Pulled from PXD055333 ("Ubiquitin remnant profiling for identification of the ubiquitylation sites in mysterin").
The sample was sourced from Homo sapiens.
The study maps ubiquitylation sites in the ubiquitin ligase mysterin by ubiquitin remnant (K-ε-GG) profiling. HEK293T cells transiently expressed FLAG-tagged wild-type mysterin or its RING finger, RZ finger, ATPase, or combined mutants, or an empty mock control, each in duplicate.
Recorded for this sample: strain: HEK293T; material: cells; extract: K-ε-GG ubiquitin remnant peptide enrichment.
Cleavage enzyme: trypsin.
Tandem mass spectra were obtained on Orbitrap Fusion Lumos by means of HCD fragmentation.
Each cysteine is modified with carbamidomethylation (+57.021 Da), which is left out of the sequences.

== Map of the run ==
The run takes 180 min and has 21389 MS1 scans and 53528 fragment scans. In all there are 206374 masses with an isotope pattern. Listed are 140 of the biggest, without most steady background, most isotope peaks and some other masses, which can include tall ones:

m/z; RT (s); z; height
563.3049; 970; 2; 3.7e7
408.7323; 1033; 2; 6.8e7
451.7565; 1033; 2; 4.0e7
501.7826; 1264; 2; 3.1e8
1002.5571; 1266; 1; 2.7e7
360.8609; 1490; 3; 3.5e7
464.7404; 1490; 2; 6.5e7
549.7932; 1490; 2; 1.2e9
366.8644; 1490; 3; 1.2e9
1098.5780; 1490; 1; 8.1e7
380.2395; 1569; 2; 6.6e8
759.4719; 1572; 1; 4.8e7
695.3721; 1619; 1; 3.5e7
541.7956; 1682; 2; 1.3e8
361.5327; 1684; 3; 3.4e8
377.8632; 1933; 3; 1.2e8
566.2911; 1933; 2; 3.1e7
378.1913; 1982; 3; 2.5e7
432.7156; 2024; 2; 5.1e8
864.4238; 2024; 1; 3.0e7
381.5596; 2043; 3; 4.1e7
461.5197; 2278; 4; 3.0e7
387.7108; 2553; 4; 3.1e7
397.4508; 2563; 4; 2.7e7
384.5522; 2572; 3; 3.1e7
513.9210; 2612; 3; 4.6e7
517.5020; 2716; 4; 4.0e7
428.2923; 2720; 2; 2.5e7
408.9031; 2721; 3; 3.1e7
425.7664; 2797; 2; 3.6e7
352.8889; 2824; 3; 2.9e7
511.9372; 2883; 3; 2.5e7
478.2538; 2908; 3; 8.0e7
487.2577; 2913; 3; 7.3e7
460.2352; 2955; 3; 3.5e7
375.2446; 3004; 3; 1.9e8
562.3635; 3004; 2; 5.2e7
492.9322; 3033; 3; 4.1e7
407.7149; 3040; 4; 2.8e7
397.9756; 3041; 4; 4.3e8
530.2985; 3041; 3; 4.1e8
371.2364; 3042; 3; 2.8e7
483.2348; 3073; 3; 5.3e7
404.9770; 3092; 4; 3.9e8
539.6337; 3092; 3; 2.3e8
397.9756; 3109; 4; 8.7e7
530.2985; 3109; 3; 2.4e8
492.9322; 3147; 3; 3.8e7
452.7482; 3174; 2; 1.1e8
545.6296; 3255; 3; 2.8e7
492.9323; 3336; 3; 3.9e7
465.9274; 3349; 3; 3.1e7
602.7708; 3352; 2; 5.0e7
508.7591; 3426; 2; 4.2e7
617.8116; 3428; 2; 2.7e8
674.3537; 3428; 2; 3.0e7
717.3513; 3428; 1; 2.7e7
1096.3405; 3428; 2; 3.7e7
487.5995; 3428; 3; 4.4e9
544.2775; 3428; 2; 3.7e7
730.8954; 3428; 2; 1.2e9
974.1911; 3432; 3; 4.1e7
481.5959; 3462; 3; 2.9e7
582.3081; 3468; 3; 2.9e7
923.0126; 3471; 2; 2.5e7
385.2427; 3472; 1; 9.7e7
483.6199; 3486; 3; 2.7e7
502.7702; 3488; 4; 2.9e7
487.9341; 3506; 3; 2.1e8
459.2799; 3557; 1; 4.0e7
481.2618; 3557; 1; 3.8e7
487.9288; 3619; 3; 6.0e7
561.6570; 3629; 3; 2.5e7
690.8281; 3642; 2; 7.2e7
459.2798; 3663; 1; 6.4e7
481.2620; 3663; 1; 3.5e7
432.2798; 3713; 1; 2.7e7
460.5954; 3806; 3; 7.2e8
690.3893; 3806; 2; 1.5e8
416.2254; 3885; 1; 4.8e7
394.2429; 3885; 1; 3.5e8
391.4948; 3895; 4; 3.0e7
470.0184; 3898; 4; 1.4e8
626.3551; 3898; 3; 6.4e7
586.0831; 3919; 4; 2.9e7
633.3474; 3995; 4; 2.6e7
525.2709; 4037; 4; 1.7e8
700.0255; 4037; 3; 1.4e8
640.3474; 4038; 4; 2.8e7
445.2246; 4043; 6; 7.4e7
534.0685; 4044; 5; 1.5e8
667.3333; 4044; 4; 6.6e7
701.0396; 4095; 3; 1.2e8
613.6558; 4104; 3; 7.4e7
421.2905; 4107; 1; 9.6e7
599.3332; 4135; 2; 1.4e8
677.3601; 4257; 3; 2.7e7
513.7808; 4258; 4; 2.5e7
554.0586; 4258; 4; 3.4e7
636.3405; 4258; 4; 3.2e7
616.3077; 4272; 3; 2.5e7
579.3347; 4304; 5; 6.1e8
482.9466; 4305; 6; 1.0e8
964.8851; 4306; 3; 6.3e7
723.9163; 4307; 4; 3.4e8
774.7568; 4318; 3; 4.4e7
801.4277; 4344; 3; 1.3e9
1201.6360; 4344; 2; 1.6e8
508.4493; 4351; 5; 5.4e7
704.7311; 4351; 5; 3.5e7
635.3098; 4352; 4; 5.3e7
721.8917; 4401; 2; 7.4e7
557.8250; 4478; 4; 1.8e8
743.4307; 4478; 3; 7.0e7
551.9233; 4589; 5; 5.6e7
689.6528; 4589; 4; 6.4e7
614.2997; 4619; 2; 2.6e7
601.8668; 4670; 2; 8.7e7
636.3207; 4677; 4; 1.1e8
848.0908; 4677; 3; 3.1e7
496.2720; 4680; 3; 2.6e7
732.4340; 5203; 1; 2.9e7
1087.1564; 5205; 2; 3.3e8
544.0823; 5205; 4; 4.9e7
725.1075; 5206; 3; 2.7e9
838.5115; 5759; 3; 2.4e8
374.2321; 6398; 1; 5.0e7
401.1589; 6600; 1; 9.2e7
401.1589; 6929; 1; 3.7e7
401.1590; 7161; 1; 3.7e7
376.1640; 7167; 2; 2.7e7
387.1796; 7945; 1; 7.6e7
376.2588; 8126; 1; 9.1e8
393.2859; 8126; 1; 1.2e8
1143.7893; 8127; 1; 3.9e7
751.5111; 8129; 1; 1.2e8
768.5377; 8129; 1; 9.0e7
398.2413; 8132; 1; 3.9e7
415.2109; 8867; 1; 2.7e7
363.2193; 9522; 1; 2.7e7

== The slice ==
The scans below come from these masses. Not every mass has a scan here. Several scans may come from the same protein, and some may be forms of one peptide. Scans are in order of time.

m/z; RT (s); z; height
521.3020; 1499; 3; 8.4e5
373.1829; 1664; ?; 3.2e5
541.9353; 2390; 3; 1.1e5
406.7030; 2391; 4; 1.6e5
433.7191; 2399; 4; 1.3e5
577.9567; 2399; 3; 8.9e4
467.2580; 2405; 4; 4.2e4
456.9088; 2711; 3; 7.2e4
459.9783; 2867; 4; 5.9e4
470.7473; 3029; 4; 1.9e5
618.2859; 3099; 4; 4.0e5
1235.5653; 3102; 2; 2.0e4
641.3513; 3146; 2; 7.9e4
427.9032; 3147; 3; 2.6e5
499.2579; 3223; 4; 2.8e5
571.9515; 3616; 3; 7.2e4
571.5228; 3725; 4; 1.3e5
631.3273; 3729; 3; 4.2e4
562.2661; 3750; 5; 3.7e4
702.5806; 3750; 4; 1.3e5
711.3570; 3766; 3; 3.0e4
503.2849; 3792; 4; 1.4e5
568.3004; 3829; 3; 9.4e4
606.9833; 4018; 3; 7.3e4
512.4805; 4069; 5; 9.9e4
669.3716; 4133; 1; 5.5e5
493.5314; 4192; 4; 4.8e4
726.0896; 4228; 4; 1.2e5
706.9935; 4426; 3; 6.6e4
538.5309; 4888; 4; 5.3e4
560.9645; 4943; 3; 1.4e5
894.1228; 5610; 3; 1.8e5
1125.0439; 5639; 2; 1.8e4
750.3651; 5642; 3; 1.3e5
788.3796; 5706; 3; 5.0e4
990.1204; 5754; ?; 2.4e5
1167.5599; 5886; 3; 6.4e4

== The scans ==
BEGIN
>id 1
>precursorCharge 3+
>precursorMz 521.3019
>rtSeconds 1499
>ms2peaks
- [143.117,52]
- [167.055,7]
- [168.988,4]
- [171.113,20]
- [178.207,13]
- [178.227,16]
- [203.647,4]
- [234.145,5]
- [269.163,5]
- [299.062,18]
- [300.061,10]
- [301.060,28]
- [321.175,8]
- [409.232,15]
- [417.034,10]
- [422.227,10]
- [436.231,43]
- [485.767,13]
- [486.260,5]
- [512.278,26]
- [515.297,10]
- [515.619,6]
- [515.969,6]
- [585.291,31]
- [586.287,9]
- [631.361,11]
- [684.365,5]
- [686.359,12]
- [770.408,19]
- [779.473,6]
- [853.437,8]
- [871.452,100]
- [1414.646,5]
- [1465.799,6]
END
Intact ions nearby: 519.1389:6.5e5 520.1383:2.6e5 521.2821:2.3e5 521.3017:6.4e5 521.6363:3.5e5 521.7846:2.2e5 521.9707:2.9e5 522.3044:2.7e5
Assigned peaks: none
First choice: no peptide assigned

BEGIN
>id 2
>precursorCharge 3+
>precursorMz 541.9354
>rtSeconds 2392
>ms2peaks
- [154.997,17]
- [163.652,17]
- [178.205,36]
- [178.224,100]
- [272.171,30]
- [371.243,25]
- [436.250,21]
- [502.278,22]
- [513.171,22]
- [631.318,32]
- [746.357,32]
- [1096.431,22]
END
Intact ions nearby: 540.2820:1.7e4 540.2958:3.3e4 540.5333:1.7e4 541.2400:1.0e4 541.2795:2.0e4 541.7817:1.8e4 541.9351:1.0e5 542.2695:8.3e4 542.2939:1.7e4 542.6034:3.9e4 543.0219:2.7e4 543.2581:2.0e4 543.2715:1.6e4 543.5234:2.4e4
Assigned peaks: 272.171 is y2 +PR | 371.243 is y3 +V | 502.278 is y4 +M | 631.318 is y5 +E | 746.357 is y6 +D
First choice: LGHAEQK(+114.04)DEMVPR
Estimated confidence: 90%

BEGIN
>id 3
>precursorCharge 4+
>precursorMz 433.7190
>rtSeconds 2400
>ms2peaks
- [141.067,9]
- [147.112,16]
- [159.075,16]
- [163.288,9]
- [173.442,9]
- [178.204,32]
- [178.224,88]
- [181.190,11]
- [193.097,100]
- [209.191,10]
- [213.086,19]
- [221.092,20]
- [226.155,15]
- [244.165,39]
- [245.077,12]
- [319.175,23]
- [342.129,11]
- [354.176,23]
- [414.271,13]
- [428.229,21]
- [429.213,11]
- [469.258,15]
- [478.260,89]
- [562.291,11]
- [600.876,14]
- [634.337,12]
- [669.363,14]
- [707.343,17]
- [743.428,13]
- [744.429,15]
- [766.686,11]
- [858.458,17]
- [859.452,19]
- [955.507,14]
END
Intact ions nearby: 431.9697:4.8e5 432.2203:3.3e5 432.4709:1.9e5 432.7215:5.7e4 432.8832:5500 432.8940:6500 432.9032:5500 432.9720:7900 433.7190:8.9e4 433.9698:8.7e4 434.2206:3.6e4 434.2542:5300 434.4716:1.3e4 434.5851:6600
Assigned peaks: 147.112 is y1 +K | 244.165 is y2 +P | 743.428 is y6 | 858.458 is y7 +D | 955.507 is y8 +P | 478.260 is y8++ | 319.175 is y8+++ | 221.092 is b2 +GY | 226.155 is y2-H2O | 469.258 is y8-H2O++ | 562.291 is y10-NH3++ | 193.097 is a2 | 429.213 is p-H2O++++ | 213.086 is int(PD) | 245.077 is int(DE) | 342.129 is int(PDE)
First choice: GYEK(+114.04)GQPDEELKPK
Estimated confidence: 90%

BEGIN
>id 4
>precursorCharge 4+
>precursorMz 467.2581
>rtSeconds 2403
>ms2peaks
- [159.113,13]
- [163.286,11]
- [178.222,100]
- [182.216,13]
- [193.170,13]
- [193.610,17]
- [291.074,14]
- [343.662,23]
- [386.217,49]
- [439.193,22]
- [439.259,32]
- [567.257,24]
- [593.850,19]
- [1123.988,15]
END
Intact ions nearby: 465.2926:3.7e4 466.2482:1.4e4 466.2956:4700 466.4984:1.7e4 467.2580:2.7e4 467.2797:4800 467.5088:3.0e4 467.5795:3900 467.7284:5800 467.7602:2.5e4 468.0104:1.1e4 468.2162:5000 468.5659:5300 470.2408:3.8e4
Assigned peaks: 386.217 is y3 +PNR | 193.610 is y3++ | 593.850 is y9++ | 439.193 is b4 | 567.257 is b5 +Q
First choice: DHSVQLPK(+114.04)PVHKPNR
Estimated confidence: 70%
Alternatives: DHSVQLPKPVHK(+114.04)PNR (confidence 20%)
The site of the modification is ambiguous.

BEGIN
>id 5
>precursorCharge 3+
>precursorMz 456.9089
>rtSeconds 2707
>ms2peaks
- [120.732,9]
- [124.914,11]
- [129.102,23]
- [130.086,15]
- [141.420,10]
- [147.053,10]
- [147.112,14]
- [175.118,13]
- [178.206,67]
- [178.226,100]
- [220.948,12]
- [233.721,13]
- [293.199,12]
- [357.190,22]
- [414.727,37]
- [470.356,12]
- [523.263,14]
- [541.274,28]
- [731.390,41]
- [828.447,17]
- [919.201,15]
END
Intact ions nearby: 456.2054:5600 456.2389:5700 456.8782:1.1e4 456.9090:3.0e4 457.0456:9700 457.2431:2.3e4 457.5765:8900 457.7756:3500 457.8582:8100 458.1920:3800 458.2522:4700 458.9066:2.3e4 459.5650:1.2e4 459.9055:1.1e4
Assigned peaks: 147.112 is y1 +K | 731.390 is y7 | 828.447 is y8 +P | 414.727 is y8++ | 357.190 is b3 +K(+114.04)GG | 541.274 is b5 +PS | 129.102 is y1-H2O | 130.086 is y1-NH3 | 523.263 is b5-H2O
First choice: K(+114.04)GGPSPGDVEAIK
Estimated confidence: 90%

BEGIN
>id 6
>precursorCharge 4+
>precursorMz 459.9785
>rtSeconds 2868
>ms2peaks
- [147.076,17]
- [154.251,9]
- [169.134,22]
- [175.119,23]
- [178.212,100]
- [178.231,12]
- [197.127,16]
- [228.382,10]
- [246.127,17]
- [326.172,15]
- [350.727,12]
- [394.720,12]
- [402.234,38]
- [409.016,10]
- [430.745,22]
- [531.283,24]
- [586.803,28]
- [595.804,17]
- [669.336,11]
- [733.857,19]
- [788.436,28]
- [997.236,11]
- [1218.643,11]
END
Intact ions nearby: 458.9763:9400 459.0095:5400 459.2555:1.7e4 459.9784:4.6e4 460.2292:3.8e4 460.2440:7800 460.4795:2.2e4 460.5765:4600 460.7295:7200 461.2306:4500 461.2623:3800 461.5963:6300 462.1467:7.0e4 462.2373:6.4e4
Assigned peaks: 175.119 is y1 +R | 788.436 is y5 | 394.720 is y5++ | 531.283 is y7++ +CI | 595.804 is y8++ +E | 669.336 is y9++ +F | 733.857 is y10++ +E | 586.803 is y8-H2O++ | 147.076 is a2 | 326.172 is int(PVE)
First choice: SSPVEFECINEK(+114.04)KR
Estimated confidence: 55%
Alternatives: SSPVEFECINEKK(+114.04)R (confidence 30%)
The site of the modification is ambiguous.

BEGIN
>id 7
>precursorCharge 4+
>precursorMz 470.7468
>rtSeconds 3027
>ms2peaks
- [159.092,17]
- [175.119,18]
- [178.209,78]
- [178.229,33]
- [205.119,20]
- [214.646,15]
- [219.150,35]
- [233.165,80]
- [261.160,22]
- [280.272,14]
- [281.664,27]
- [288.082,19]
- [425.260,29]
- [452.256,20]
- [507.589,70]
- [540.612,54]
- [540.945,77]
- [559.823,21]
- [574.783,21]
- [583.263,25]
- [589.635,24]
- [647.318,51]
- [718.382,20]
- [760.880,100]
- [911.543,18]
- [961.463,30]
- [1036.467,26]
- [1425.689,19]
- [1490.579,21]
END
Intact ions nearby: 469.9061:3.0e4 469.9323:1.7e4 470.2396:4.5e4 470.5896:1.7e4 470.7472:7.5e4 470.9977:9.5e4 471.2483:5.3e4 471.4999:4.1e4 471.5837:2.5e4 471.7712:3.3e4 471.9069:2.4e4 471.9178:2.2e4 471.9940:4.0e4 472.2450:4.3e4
Assigned peaks: 175.119 is y1 +R | 425.260 is y3 +HL | 281.664 is y4++ +H | 1036.467 is y8 | 583.263 is y9++ +E | 647.318 is y10++ +K | 760.880 is y13++ +GGI | 507.589 is y13+++ | 540.612 is y14+++ +V | 589.635 is y15+++ +F | 261.160 is b2 +IF | 233.165 is a2 | 540.945 is y14+++ isotope
First choice: IFVGGIKEDTEEHHLR
Estimated confidence: 50%
Alternatives: LFVGGIKEDTEEHHLR (confidence 50%)
Mass alone cannot separate the I and L versions.

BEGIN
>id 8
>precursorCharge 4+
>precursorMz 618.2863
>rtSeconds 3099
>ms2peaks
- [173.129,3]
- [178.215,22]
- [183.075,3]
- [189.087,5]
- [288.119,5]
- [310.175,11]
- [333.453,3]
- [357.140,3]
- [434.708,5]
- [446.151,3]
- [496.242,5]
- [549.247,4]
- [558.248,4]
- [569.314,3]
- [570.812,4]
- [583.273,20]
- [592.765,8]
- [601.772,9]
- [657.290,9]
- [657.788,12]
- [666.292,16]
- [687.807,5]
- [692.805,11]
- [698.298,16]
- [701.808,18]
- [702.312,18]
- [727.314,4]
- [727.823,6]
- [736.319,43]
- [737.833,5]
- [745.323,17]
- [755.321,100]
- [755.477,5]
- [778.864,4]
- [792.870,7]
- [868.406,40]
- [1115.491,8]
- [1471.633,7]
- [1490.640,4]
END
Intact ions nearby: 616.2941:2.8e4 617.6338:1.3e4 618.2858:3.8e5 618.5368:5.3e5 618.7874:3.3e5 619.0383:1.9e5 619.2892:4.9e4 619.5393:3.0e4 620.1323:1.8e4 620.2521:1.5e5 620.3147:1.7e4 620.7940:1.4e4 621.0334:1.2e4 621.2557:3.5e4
Assigned peaks: 310.175 is y2 +YK | 496.242 is y4 +GE | 583.273 is y5 +S | 698.298 is y6 +D | 755.321 is y7 +G | 868.406 is y8 +L | 434.708 is y8++ | 189.087 is b2 +TS | 1115.491 is b9 | 558.248 is b9++ | 601.772 is b10++ +S | 666.292 is b11++ +E | 701.808 is b12++ +A | 745.323 is b13++ +S | 549.247 is b9-H2O++ | 592.765 is b10-H2O++ | 657.290 is b11-H2O++ | 692.805 is b12-H2O++ | 1471.633 is b13-H2O | 736.319 is b13-H2O++ | 792.870 is b14-H2O++ | 288.119 is int(SEA) | 657.788 is b11-H2O++ isotope | 702.312 is b12++ isotope
First choice: TSK(+114.04)THTDTESEASILGDSGEYK
Estimated confidence: 99%

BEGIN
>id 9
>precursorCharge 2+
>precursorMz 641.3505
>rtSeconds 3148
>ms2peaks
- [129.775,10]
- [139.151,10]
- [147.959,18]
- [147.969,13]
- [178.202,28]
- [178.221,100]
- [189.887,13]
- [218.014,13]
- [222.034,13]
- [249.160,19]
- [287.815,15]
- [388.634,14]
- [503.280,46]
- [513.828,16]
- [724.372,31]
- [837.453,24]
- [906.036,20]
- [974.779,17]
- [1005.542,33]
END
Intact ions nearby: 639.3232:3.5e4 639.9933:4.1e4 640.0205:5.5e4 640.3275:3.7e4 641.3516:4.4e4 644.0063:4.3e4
Assigned peaks: 724.372 is y5 | 837.453 is y6 +L | 1005.542 is y8 +PA | 503.280 is y8++ | 249.160 is a2
First choice: YLPALGYSK(+114.04)R
Estimated confidence: 90%

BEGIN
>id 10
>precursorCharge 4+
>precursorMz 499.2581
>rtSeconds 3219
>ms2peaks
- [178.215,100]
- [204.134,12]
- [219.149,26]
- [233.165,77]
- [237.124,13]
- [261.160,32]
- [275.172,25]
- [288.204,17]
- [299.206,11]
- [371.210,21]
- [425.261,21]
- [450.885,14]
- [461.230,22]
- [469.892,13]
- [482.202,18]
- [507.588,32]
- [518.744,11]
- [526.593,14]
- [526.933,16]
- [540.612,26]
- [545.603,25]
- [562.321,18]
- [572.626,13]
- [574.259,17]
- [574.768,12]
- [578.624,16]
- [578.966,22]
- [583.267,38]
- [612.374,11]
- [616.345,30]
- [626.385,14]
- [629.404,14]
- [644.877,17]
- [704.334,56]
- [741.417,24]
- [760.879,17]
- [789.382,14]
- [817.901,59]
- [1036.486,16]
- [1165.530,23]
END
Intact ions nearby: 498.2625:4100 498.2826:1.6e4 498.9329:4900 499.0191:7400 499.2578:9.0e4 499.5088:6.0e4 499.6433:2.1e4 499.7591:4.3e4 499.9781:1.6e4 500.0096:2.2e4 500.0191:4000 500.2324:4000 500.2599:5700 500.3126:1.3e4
Assigned peaks: 288.204 is y2 +LR | 425.261 is y3 +H | 562.321 is y4 +H | 461.230 is y7++ +TEE | 1036.486 is y8 +D | 518.744 is y8++ | 1165.530 is y9 +E | 583.267 is y9++ | 704.334 is y10++ +K(+114.04) | 469.892 is y10+++ | 760.879 is y11++ +I | 507.588 is y11+++ | 789.382 is y12++ +G | 526.593 is y12+++ | 817.901 is y13++ +G | 545.603 is y13+++ | 578.624 is y14+++ +V | 261.160 is b2 +IF | 574.259 is y9-H2O++ | 233.165 is a2 | 526.933 is y12+++ isotope
First choice: IFVGGIK(+114.04)EDTEEHHLR
Estimated confidence: 50%
Alternatives: LFVGGIK(+114.04)EDTEEHHLR (confidence 50%)
Mass alone cannot separate the I and L versions.

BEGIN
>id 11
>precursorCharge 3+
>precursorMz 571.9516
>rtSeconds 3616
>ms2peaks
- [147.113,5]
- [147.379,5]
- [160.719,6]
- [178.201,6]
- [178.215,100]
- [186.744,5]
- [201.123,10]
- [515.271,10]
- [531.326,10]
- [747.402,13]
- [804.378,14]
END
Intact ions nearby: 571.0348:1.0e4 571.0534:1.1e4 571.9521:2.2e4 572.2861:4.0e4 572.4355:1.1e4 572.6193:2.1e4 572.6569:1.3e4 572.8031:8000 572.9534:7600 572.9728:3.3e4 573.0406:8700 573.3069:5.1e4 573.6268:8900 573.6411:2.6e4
Assigned peaks: 147.113 is y1 +K | 531.326 is y4 +AAK(+114.04) | 747.402 is y6 +SE | 804.378 is b6
First choice: HLYFWGYSEAAK(+114.04)K
Estimated confidence: 85%
Alternatives: something unlisted (confidence 15%)

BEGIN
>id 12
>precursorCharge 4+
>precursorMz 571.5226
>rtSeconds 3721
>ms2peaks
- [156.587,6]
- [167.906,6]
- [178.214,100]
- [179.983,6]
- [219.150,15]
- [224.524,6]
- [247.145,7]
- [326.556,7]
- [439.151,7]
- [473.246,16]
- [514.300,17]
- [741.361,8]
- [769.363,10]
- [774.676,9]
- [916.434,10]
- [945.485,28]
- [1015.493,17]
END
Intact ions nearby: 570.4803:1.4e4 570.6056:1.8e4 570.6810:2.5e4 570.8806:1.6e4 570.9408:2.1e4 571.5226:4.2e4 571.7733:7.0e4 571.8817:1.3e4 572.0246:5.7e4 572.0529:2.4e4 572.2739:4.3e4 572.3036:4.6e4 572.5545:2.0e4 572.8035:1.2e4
Assigned peaks: 945.485 is y7 | 473.246 is y7++ | 247.145 is b2 +FV | 916.434 is b7 | 1015.493 is b8 +V | 219.150 is a2
First choice: FVFHQEQVYCPDCAKK(+114.04)L
Estimated confidence: 45%
Alternatives: FVFHQEQVYCPDCAK(+114.04)KL (confidence 45%)
The site of the modification is ambiguous.

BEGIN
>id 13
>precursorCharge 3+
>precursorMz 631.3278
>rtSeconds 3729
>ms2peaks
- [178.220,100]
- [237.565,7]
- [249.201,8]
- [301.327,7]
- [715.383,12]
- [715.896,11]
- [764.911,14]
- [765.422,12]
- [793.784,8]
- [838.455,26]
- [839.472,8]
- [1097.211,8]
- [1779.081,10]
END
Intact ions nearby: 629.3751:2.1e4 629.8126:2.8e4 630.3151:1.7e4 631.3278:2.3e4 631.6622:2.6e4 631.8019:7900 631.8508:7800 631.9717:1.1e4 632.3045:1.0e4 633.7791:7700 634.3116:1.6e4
Assigned peaks: 715.383 is y11++ | 764.911 is y12++ +V | 838.455 is y13++ +F
First choice: SEFVILRDEK(+114.04)WGGNK
Estimated confidence: 50%
Alternatives: SEFVILRDEKWGGNK(+114.04) (confidence 10%); something unlisted (confidence 40%)
The site of the modification is ambiguous.

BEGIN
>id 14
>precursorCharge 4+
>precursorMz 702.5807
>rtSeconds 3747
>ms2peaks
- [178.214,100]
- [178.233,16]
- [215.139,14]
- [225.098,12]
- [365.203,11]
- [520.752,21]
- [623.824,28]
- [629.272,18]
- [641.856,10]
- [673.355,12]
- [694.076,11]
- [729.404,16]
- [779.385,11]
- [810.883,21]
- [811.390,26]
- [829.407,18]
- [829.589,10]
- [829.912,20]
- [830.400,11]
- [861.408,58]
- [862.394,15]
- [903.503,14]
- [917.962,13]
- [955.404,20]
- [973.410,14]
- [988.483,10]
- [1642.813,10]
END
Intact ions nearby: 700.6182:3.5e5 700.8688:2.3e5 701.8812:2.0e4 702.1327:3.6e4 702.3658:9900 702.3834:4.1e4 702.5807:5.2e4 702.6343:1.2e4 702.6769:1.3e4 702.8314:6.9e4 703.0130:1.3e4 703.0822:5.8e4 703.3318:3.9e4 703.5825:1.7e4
Assigned peaks: 729.404 is y5 | 365.203 is y5++ | 623.824 is y9++ | 673.355 is y10++ +V | 810.883 is y12++ +DC | 861.408 is y13++ +T | 917.962 is y14++ +L | 225.098 is b2 +SH | 629.272 is b5 +FEQ | 973.410 is b8 +WGT | 829.407 is y13-CH4SO++ | 988.483 is y16-NH3++ | 955.404 is b8-H2O | 215.139 is int(TL) | 811.390 is y12++ isotope | 829.912 is y13-CH4SO++ isotope
First choice: SHFEQWGTLTDCVVM(+15.99)RDPNTK(+114.04)R
Estimated confidence: 90%

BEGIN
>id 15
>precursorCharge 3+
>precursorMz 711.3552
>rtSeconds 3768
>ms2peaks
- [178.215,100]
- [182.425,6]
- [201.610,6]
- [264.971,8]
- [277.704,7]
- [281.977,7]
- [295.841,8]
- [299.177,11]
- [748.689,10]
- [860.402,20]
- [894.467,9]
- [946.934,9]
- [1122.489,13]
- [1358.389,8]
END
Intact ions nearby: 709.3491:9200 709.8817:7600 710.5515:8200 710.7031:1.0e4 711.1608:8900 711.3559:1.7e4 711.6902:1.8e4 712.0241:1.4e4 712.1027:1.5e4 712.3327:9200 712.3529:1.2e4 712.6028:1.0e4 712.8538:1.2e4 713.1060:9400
Assigned peaks: 860.402 is y8 | 1122.489 is y10 +FD
First choice: ELAVK(+114.04)QVQFDPDSPETSK
Estimated confidence: 60%
Alternatives: something unlisted (confidence 40%)

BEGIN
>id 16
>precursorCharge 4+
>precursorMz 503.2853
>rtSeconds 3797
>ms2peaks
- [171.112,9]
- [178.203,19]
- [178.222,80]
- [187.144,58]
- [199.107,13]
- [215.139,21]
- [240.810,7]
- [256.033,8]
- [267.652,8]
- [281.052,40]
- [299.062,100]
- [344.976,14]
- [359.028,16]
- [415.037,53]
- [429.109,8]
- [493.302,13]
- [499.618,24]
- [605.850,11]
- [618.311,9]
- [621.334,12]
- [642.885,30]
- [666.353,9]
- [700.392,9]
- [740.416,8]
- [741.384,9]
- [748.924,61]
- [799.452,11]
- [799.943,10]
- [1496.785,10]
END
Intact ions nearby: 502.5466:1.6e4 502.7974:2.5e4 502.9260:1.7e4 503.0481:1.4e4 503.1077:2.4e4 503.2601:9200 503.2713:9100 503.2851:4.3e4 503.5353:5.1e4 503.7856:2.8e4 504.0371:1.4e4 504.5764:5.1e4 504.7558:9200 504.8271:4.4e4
Assigned peaks: 493.302 is y8++ | 642.885 is y10++ +GK(+114.04) | 700.392 is y11++ +D | 748.924 is y12++ +P | 499.618 is y12+++ | 799.452 is y13++ +T | 215.139 is b2 +TL | 605.850 is y9-NH3++ | 740.416 is y12-NH3++ | 187.144 is a2
First choice: TLTPTPDGK(+114.04)TMLRPVLR
Estimated confidence: 90%

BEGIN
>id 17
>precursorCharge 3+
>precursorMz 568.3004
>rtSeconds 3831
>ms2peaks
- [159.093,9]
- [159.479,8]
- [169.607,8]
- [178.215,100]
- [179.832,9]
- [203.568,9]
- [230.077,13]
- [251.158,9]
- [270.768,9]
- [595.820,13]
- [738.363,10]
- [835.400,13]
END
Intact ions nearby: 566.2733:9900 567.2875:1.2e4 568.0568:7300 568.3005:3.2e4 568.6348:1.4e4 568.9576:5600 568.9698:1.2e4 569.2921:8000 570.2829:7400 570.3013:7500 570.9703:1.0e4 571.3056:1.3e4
Assigned peaks: 835.400 is y7 | 595.820 is y9++ +IK(+114.04) | 230.077 is b2 +DN
First choice: DNLGIIK(+114.04)TSEEIEK
Estimated confidence: 60%
Alternatives: something unlisted (confidence 40%)

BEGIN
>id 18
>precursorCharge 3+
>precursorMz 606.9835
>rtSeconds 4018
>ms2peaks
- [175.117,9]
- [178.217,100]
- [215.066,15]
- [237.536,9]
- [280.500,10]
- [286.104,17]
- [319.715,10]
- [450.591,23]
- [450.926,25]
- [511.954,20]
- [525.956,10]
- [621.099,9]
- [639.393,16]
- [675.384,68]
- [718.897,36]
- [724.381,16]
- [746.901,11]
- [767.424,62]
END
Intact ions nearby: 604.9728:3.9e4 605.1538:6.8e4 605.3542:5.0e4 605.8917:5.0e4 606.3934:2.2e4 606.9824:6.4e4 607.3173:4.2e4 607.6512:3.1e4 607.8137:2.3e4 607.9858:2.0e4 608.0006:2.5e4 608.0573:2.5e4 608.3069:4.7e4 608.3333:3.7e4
Assigned peaks: 175.117 is y1 +R | 639.393 is y5 | 675.384 is y10++ | 718.897 is y11++ +S | 767.424 is y12++ +P | 511.954 is y12+++ | 215.066 is b2 +(+42.01)-GD | 286.104 is b3 +A
First choice: (+42.01)-GDAPSPEEK(+114.04)LHLITR
Estimated confidence: 90%

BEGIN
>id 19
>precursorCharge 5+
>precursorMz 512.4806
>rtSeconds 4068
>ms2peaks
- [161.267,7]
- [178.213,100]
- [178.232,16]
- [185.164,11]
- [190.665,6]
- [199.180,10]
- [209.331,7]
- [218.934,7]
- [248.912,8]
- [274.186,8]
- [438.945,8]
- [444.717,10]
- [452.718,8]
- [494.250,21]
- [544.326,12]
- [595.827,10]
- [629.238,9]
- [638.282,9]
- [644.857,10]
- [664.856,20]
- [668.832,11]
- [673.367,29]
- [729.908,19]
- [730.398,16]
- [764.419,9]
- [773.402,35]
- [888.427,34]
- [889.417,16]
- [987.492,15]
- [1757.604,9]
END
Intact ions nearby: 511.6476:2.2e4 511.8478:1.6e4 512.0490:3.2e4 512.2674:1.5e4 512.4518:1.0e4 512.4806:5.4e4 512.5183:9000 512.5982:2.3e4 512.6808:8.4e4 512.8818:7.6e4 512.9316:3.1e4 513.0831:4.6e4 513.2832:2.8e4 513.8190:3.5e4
Assigned peaks: 544.326 is y4 | 773.402 is y6 +ND | 888.427 is y7 +D | 444.717 is y7++ | 987.492 is y8 +V | 494.250 is y8++ | 764.419 is b6 | 673.367 is b11++ | 729.908 is b12++ +I | 664.856 is b11-NH3++
First choice: GVIHK(+114.04)DLKPENILVDNDFHIK
Estimated confidence: 65%
Alternatives: GVIHKDLK(+114.04)PENILVDNDFHIK (confidence 25%)
The site of the modification is ambiguous.

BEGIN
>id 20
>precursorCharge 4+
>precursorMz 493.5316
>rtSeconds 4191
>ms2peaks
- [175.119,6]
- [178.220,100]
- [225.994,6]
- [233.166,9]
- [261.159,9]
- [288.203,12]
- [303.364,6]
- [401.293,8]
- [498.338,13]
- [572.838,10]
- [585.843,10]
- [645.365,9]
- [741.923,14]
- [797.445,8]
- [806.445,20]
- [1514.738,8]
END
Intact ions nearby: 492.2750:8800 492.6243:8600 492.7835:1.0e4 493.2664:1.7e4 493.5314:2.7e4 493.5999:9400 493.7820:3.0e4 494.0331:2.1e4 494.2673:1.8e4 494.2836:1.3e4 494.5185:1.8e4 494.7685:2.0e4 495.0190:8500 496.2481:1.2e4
Assigned peaks: 175.119 is y1 +R | 288.203 is y2 +L | 401.293 is y3 +L | 645.365 is y5 +DE | 741.923 is y12++ | 806.445 is y13++ +E | 261.159 is b2 +IF | 797.445 is y13-H2O++ | 233.166 is a2
First choice: IFVEAK(+114.04)LRPSADELLR
Estimated confidence: 90%

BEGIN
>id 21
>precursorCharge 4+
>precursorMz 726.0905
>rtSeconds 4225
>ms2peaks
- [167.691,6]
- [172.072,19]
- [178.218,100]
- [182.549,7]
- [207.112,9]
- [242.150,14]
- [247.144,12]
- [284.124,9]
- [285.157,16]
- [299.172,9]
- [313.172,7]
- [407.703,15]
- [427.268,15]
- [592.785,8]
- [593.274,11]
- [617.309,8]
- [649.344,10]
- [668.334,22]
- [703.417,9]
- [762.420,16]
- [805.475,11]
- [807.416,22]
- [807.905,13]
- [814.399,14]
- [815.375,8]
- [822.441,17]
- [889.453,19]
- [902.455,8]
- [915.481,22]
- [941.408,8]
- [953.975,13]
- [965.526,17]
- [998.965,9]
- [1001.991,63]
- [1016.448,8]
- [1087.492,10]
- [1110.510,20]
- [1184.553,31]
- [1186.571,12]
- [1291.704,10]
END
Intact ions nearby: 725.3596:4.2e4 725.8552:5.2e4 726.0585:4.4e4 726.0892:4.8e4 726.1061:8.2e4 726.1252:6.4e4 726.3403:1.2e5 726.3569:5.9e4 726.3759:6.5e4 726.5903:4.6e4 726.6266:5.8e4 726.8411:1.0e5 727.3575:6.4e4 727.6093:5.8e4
Assigned peaks: 805.475 is y6 | 807.416 is y14++ | 1001.991 is y17++ +PEY | 668.334 is y17+++ | 1110.510 is y19++ +GC | 172.072 is b2 +GN | 285.157 is b3 +L | 299.172 is int(GQL)
First choice: GNLYSFGCPEYGQLGHNSDGK(+114.04)FIAR
Estimated confidence: 90%

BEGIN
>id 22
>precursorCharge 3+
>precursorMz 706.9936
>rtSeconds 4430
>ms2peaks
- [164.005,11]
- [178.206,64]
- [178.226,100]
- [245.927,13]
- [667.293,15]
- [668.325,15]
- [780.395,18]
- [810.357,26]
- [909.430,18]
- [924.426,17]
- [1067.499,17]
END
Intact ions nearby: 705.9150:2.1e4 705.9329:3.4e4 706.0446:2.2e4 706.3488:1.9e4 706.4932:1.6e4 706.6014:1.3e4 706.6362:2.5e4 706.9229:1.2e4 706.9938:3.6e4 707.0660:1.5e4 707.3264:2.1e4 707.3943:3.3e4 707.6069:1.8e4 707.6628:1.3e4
Assigned peaks: 667.293 is y7 | 780.395 is y8 +L | 909.430 is y9 +E | 1067.499 is y11 +SA | 810.357 is b6
First choice: MK(+114.04)SSDFLESAELDSGGFGK
Estimated confidence: 90%

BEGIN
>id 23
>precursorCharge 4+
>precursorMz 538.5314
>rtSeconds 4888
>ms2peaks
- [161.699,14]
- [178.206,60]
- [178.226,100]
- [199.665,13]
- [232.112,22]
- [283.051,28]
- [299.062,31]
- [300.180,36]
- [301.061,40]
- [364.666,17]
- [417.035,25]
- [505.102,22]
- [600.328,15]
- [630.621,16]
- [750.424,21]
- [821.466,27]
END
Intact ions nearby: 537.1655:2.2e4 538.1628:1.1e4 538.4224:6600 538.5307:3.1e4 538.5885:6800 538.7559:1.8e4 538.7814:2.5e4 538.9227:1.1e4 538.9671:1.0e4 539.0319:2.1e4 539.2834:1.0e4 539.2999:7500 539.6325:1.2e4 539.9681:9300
Assigned peaks: 750.424 is y5 | 821.466 is y6 +A | 232.112 is a2
First choice: CVFSDHGLLTTVAYK(+114.04)LGR
Estimated confidence: 60%
Alternatives: something unlisted (confidence 40%)

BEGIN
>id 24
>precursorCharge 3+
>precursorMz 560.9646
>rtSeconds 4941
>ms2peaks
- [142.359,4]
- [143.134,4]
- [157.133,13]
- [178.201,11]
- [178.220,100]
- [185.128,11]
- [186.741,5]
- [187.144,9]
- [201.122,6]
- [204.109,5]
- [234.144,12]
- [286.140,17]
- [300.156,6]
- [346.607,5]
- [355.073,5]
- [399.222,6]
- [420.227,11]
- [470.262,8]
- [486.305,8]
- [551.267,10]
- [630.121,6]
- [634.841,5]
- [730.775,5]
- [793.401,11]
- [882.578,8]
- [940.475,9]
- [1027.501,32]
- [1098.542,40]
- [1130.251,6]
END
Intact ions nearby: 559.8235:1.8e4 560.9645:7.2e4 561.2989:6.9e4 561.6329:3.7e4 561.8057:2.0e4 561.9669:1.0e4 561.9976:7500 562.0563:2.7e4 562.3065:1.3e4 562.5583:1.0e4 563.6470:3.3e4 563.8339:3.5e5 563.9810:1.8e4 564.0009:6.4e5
Assigned peaks: 234.144 is y2 +SK | 420.227 is y3 +W | 551.267 is y4 +M | 793.401 is y5 +K(+114.04) | 940.475 is y6 +F | 1027.501 is y7 +S | 1098.542 is y8 +A | 185.128 is b2 +IA | 300.156 is b3 +D | 470.262 is b5 +LG | 157.133 is a2 | 286.140 is int(DLG) | 399.222 is int(DLGL)
First choice: IADLGLASFK(+114.04)MWSK
Estimated confidence: 99%

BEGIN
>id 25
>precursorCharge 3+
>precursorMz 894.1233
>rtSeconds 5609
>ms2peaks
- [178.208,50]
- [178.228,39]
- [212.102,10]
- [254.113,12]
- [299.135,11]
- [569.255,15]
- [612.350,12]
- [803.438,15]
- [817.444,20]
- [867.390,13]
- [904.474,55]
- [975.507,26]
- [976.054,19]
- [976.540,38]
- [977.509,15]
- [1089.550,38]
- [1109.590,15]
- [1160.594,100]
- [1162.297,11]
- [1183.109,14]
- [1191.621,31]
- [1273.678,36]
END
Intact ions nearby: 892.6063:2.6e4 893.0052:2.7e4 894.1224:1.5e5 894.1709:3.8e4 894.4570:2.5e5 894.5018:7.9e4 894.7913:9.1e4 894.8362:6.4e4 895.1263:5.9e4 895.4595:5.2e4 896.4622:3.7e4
Assigned peaks: 817.444 is y7 | 904.474 is y8 +S | 975.507 is y9 +A | 1089.550 is y10 +N | 1160.594 is y11 +A | 1273.678 is y12 +I | 1191.621 is y22++ | 212.102 is b3 +GGP | 299.135 is b4 +S | 867.390 is b10 | 1183.109 is y22-NH3++ | 569.255 is int(PGDVEA)
First choice: GGPSPGDVEAIK(+114.04)NAIANASTLAEVER
Estimated confidence: 90%

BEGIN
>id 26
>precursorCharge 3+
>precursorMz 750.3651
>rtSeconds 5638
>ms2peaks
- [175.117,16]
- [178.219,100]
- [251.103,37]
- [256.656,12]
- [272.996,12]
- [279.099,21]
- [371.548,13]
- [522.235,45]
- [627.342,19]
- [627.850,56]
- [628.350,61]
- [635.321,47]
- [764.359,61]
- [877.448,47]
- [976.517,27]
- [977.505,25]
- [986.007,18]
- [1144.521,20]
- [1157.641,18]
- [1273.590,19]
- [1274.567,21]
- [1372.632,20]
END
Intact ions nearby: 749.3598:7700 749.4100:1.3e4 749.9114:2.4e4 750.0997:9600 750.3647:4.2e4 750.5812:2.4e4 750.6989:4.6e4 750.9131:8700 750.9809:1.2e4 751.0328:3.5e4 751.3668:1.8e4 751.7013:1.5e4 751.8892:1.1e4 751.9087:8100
Assigned peaks: 175.117 is y1 +R | 522.235 is y4 +MTD | 635.321 is y5 +I | 764.359 is y6 +E | 877.448 is y7 +I | 976.517 is y8 +V | 986.007 is y16++ | 279.099 is b2 +DY | 1144.521 is b9 | 1273.590 is b10 +E | 1372.632 is b11 +V | 251.103 is a2
First choice: DYFEQYGKIEVIEIMTDR
Estimated confidence: 90%

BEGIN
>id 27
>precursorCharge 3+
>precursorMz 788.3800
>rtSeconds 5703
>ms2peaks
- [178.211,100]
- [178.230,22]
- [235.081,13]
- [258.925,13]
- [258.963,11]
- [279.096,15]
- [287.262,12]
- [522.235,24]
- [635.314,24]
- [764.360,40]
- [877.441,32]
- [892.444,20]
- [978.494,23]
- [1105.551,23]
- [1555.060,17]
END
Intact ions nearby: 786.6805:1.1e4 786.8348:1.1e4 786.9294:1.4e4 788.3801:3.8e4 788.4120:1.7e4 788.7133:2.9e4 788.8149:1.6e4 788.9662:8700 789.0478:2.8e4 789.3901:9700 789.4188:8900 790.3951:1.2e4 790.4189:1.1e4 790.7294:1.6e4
Relative to scan 26, this peptide measures about 114.04 Da heavier. Shared peaks include that scan's b2, y4, y5, y6 and y7.
Assigned peaks: 522.235 is y4 | 635.314 is y5 +I | 764.360 is y6 +E | 877.441 is y7 +I | 1105.551 is y9 +EV | 279.096 is b2 +DY
First choice: DYFEQYGK(+114.04)IEVIEIMTDR
Estimated confidence: 90%

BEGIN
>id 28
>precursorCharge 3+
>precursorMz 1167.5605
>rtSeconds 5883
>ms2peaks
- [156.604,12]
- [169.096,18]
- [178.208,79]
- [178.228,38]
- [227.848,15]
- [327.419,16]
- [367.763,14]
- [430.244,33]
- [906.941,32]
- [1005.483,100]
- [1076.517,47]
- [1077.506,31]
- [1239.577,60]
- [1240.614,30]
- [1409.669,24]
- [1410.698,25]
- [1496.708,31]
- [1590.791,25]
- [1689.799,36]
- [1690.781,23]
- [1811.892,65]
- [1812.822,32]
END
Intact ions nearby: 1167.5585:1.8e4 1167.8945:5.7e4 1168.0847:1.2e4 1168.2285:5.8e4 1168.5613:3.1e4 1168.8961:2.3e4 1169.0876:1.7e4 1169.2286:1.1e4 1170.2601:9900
Assigned peaks: 430.244 is y4 | 1005.483 is y8 | 1076.517 is y9 +A | 1239.577 is y10 +Y | 1409.669 is y12 +GL | 1496.708 is y13 +S | 1811.892 is y16 +PAF | 1689.799 is b14 | 169.096 is int(PA)
First choice: LAK(+114.04)EVGTSYGCYFVPAFSGLYAPYWEPSAR
Estimated confidence: 60%
Alternatives: something unlisted (confidence 40%)

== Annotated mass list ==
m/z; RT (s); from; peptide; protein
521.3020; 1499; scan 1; unassigned; -
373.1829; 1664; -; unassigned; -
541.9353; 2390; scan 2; LGHAEQK(+114.04)DEMVPR; RCC2
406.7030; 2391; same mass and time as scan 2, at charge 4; LGHAEQK(+114.04)DEMVPR; RCC2
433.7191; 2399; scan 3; GYEK(+114.04)GQPDEELKPK; YARS1
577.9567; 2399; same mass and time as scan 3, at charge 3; GYEK(+114.04)GQPDEELKPK; YARS1
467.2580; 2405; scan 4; DHSVQLPK(+114.04)PVHKPNR (site uncertain); BAZ1A
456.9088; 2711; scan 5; K(+114.04)GGPSPGDVEAIK; SNRPA1
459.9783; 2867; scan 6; SSPVEFECINEK(+114.04)KR (site uncertain); CPNE3
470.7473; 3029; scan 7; IFVGGIKEDTEEHHLR (I or L uncertain); HNRNPA1 (or a close relative)
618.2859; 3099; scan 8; TSK(+114.04)THTDTESEASILGDSGEYK; PTRH2
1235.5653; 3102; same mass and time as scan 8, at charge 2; TSK(+114.04)THTDTESEASILGDSGEYK; PTRH2
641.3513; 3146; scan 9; YLPALGYSK(+114.04)R; YARS1
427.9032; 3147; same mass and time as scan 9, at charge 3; YLPALGYSK(+114.04)R; YARS1
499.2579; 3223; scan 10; IFVGGIK(+114.04)EDTEEHHLR (I or L uncertain); HNRNPA1 (or a close relative)
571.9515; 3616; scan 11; HLYFWGYSEAAK(+114.04)K; MGST2
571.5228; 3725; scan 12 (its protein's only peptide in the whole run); FVFHQEQVYCPDCAKK(+114.04)L (site uncertain); FHL1 (or a close relative) (rests on one peptide)
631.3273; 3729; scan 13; SEFVILRDEK(+114.04)WGGNK (uncertain); YARS1, if the peptide is right
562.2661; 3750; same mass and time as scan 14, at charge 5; SHFEQWGTLTDCVVM(+15.99)RDPNTK(+114.04)R; HNRNPA1 (or a close relative)
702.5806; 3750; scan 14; SHFEQWGTLTDCVVM(+15.99)RDPNTK(+114.04)R; HNRNPA1 (or a close relative)
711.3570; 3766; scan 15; ELAVK(+114.04)QVQFDPDSPETSK (uncertain); MAP3K2, if the peptide is right
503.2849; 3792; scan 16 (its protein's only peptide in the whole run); TLTPTPDGK(+114.04)TMLRPVLR; ARHGEF1 (rests on one peptide)
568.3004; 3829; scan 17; DNLGIIK(+114.04)TSEEIEK (uncertain); GK (or a close relative), if the peptide is right
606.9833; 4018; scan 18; (+42.01)-GDAPSPEEK(+114.04)LHLITR; YARS1
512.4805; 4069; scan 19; GVIHK(+114.04)DLKPENILVDNDFHIK (site uncertain); RIPK1
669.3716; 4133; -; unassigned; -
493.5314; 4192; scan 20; IFVEAK(+114.04)LRPSADELLR; MAP3K2
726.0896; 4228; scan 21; GNLYSFGCPEYGQLGHNSDGK(+114.04)FIAR; RCC2
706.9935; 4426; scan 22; MK(+114.04)SSDFLESAELDSGGFGK; RIPK1
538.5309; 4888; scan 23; CVFSDHGLLTTVAYK(+114.04)LGR (uncertain); GK (or a close relative), if the peptide is right
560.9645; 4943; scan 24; IADLGLASFK(+114.04)MWSK; RIPK1
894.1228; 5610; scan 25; GGPSPGDVEAIK(+114.04)NAIANASTLAEVER; SNRPA1
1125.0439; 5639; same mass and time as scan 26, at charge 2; DYFEQYGKIEVIEIMTDR; HNRNPA1 (or a close relative)
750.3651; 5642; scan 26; DYFEQYGKIEVIEIMTDR; HNRNPA1 (or a close relative)
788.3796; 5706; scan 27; DYFEQYGK(+114.04)IEVIEIMTDR; HNRNPA1 (or a close relative)
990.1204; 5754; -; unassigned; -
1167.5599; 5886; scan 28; LAK(+114.04)EVGTSYGCYFVPAFSGLYAPYWEPSAR (uncertain); GK (or a close relative), if the peptide is right

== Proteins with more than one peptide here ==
- Scans 2 and 21: 2 peptides of Protein RCC2 (RCC2, Q9P258). These scans cover residues 273-297 and 362-374 of its 522 residues.
- Scans 3, 9 and 18: 3 peptides of Tyrosine--tRNA ligase, cytoplasmic (YARS1, P54577). These scans cover residues 2-16, 198-207 and 471-484 of its 528 residues. Scan 13 may belong here too.
- Scans 5 and 25: 2 peptides of U2 small nuclear ribonucleoprotein A' (SNRPA1, P09661). These scans cover residues 193-219 of its 255 residues.
- Scans 7, 10, 14, 26 and 27: 3 peptides of Heterogeneous nuclear ribonucleoprotein A1 (HNRNPA1, P09651). These scans cover residues 32-53 and 107-140 of its 372 residues. Each could also come from a close relative.
- Scans 19, 22 and 24: 3 peptides of Receptor-interacting serine/threonine-protein kinase 1 (RIPK1, Q13546). These scans cover residues 12-30 and 133-167 of its 671 residues.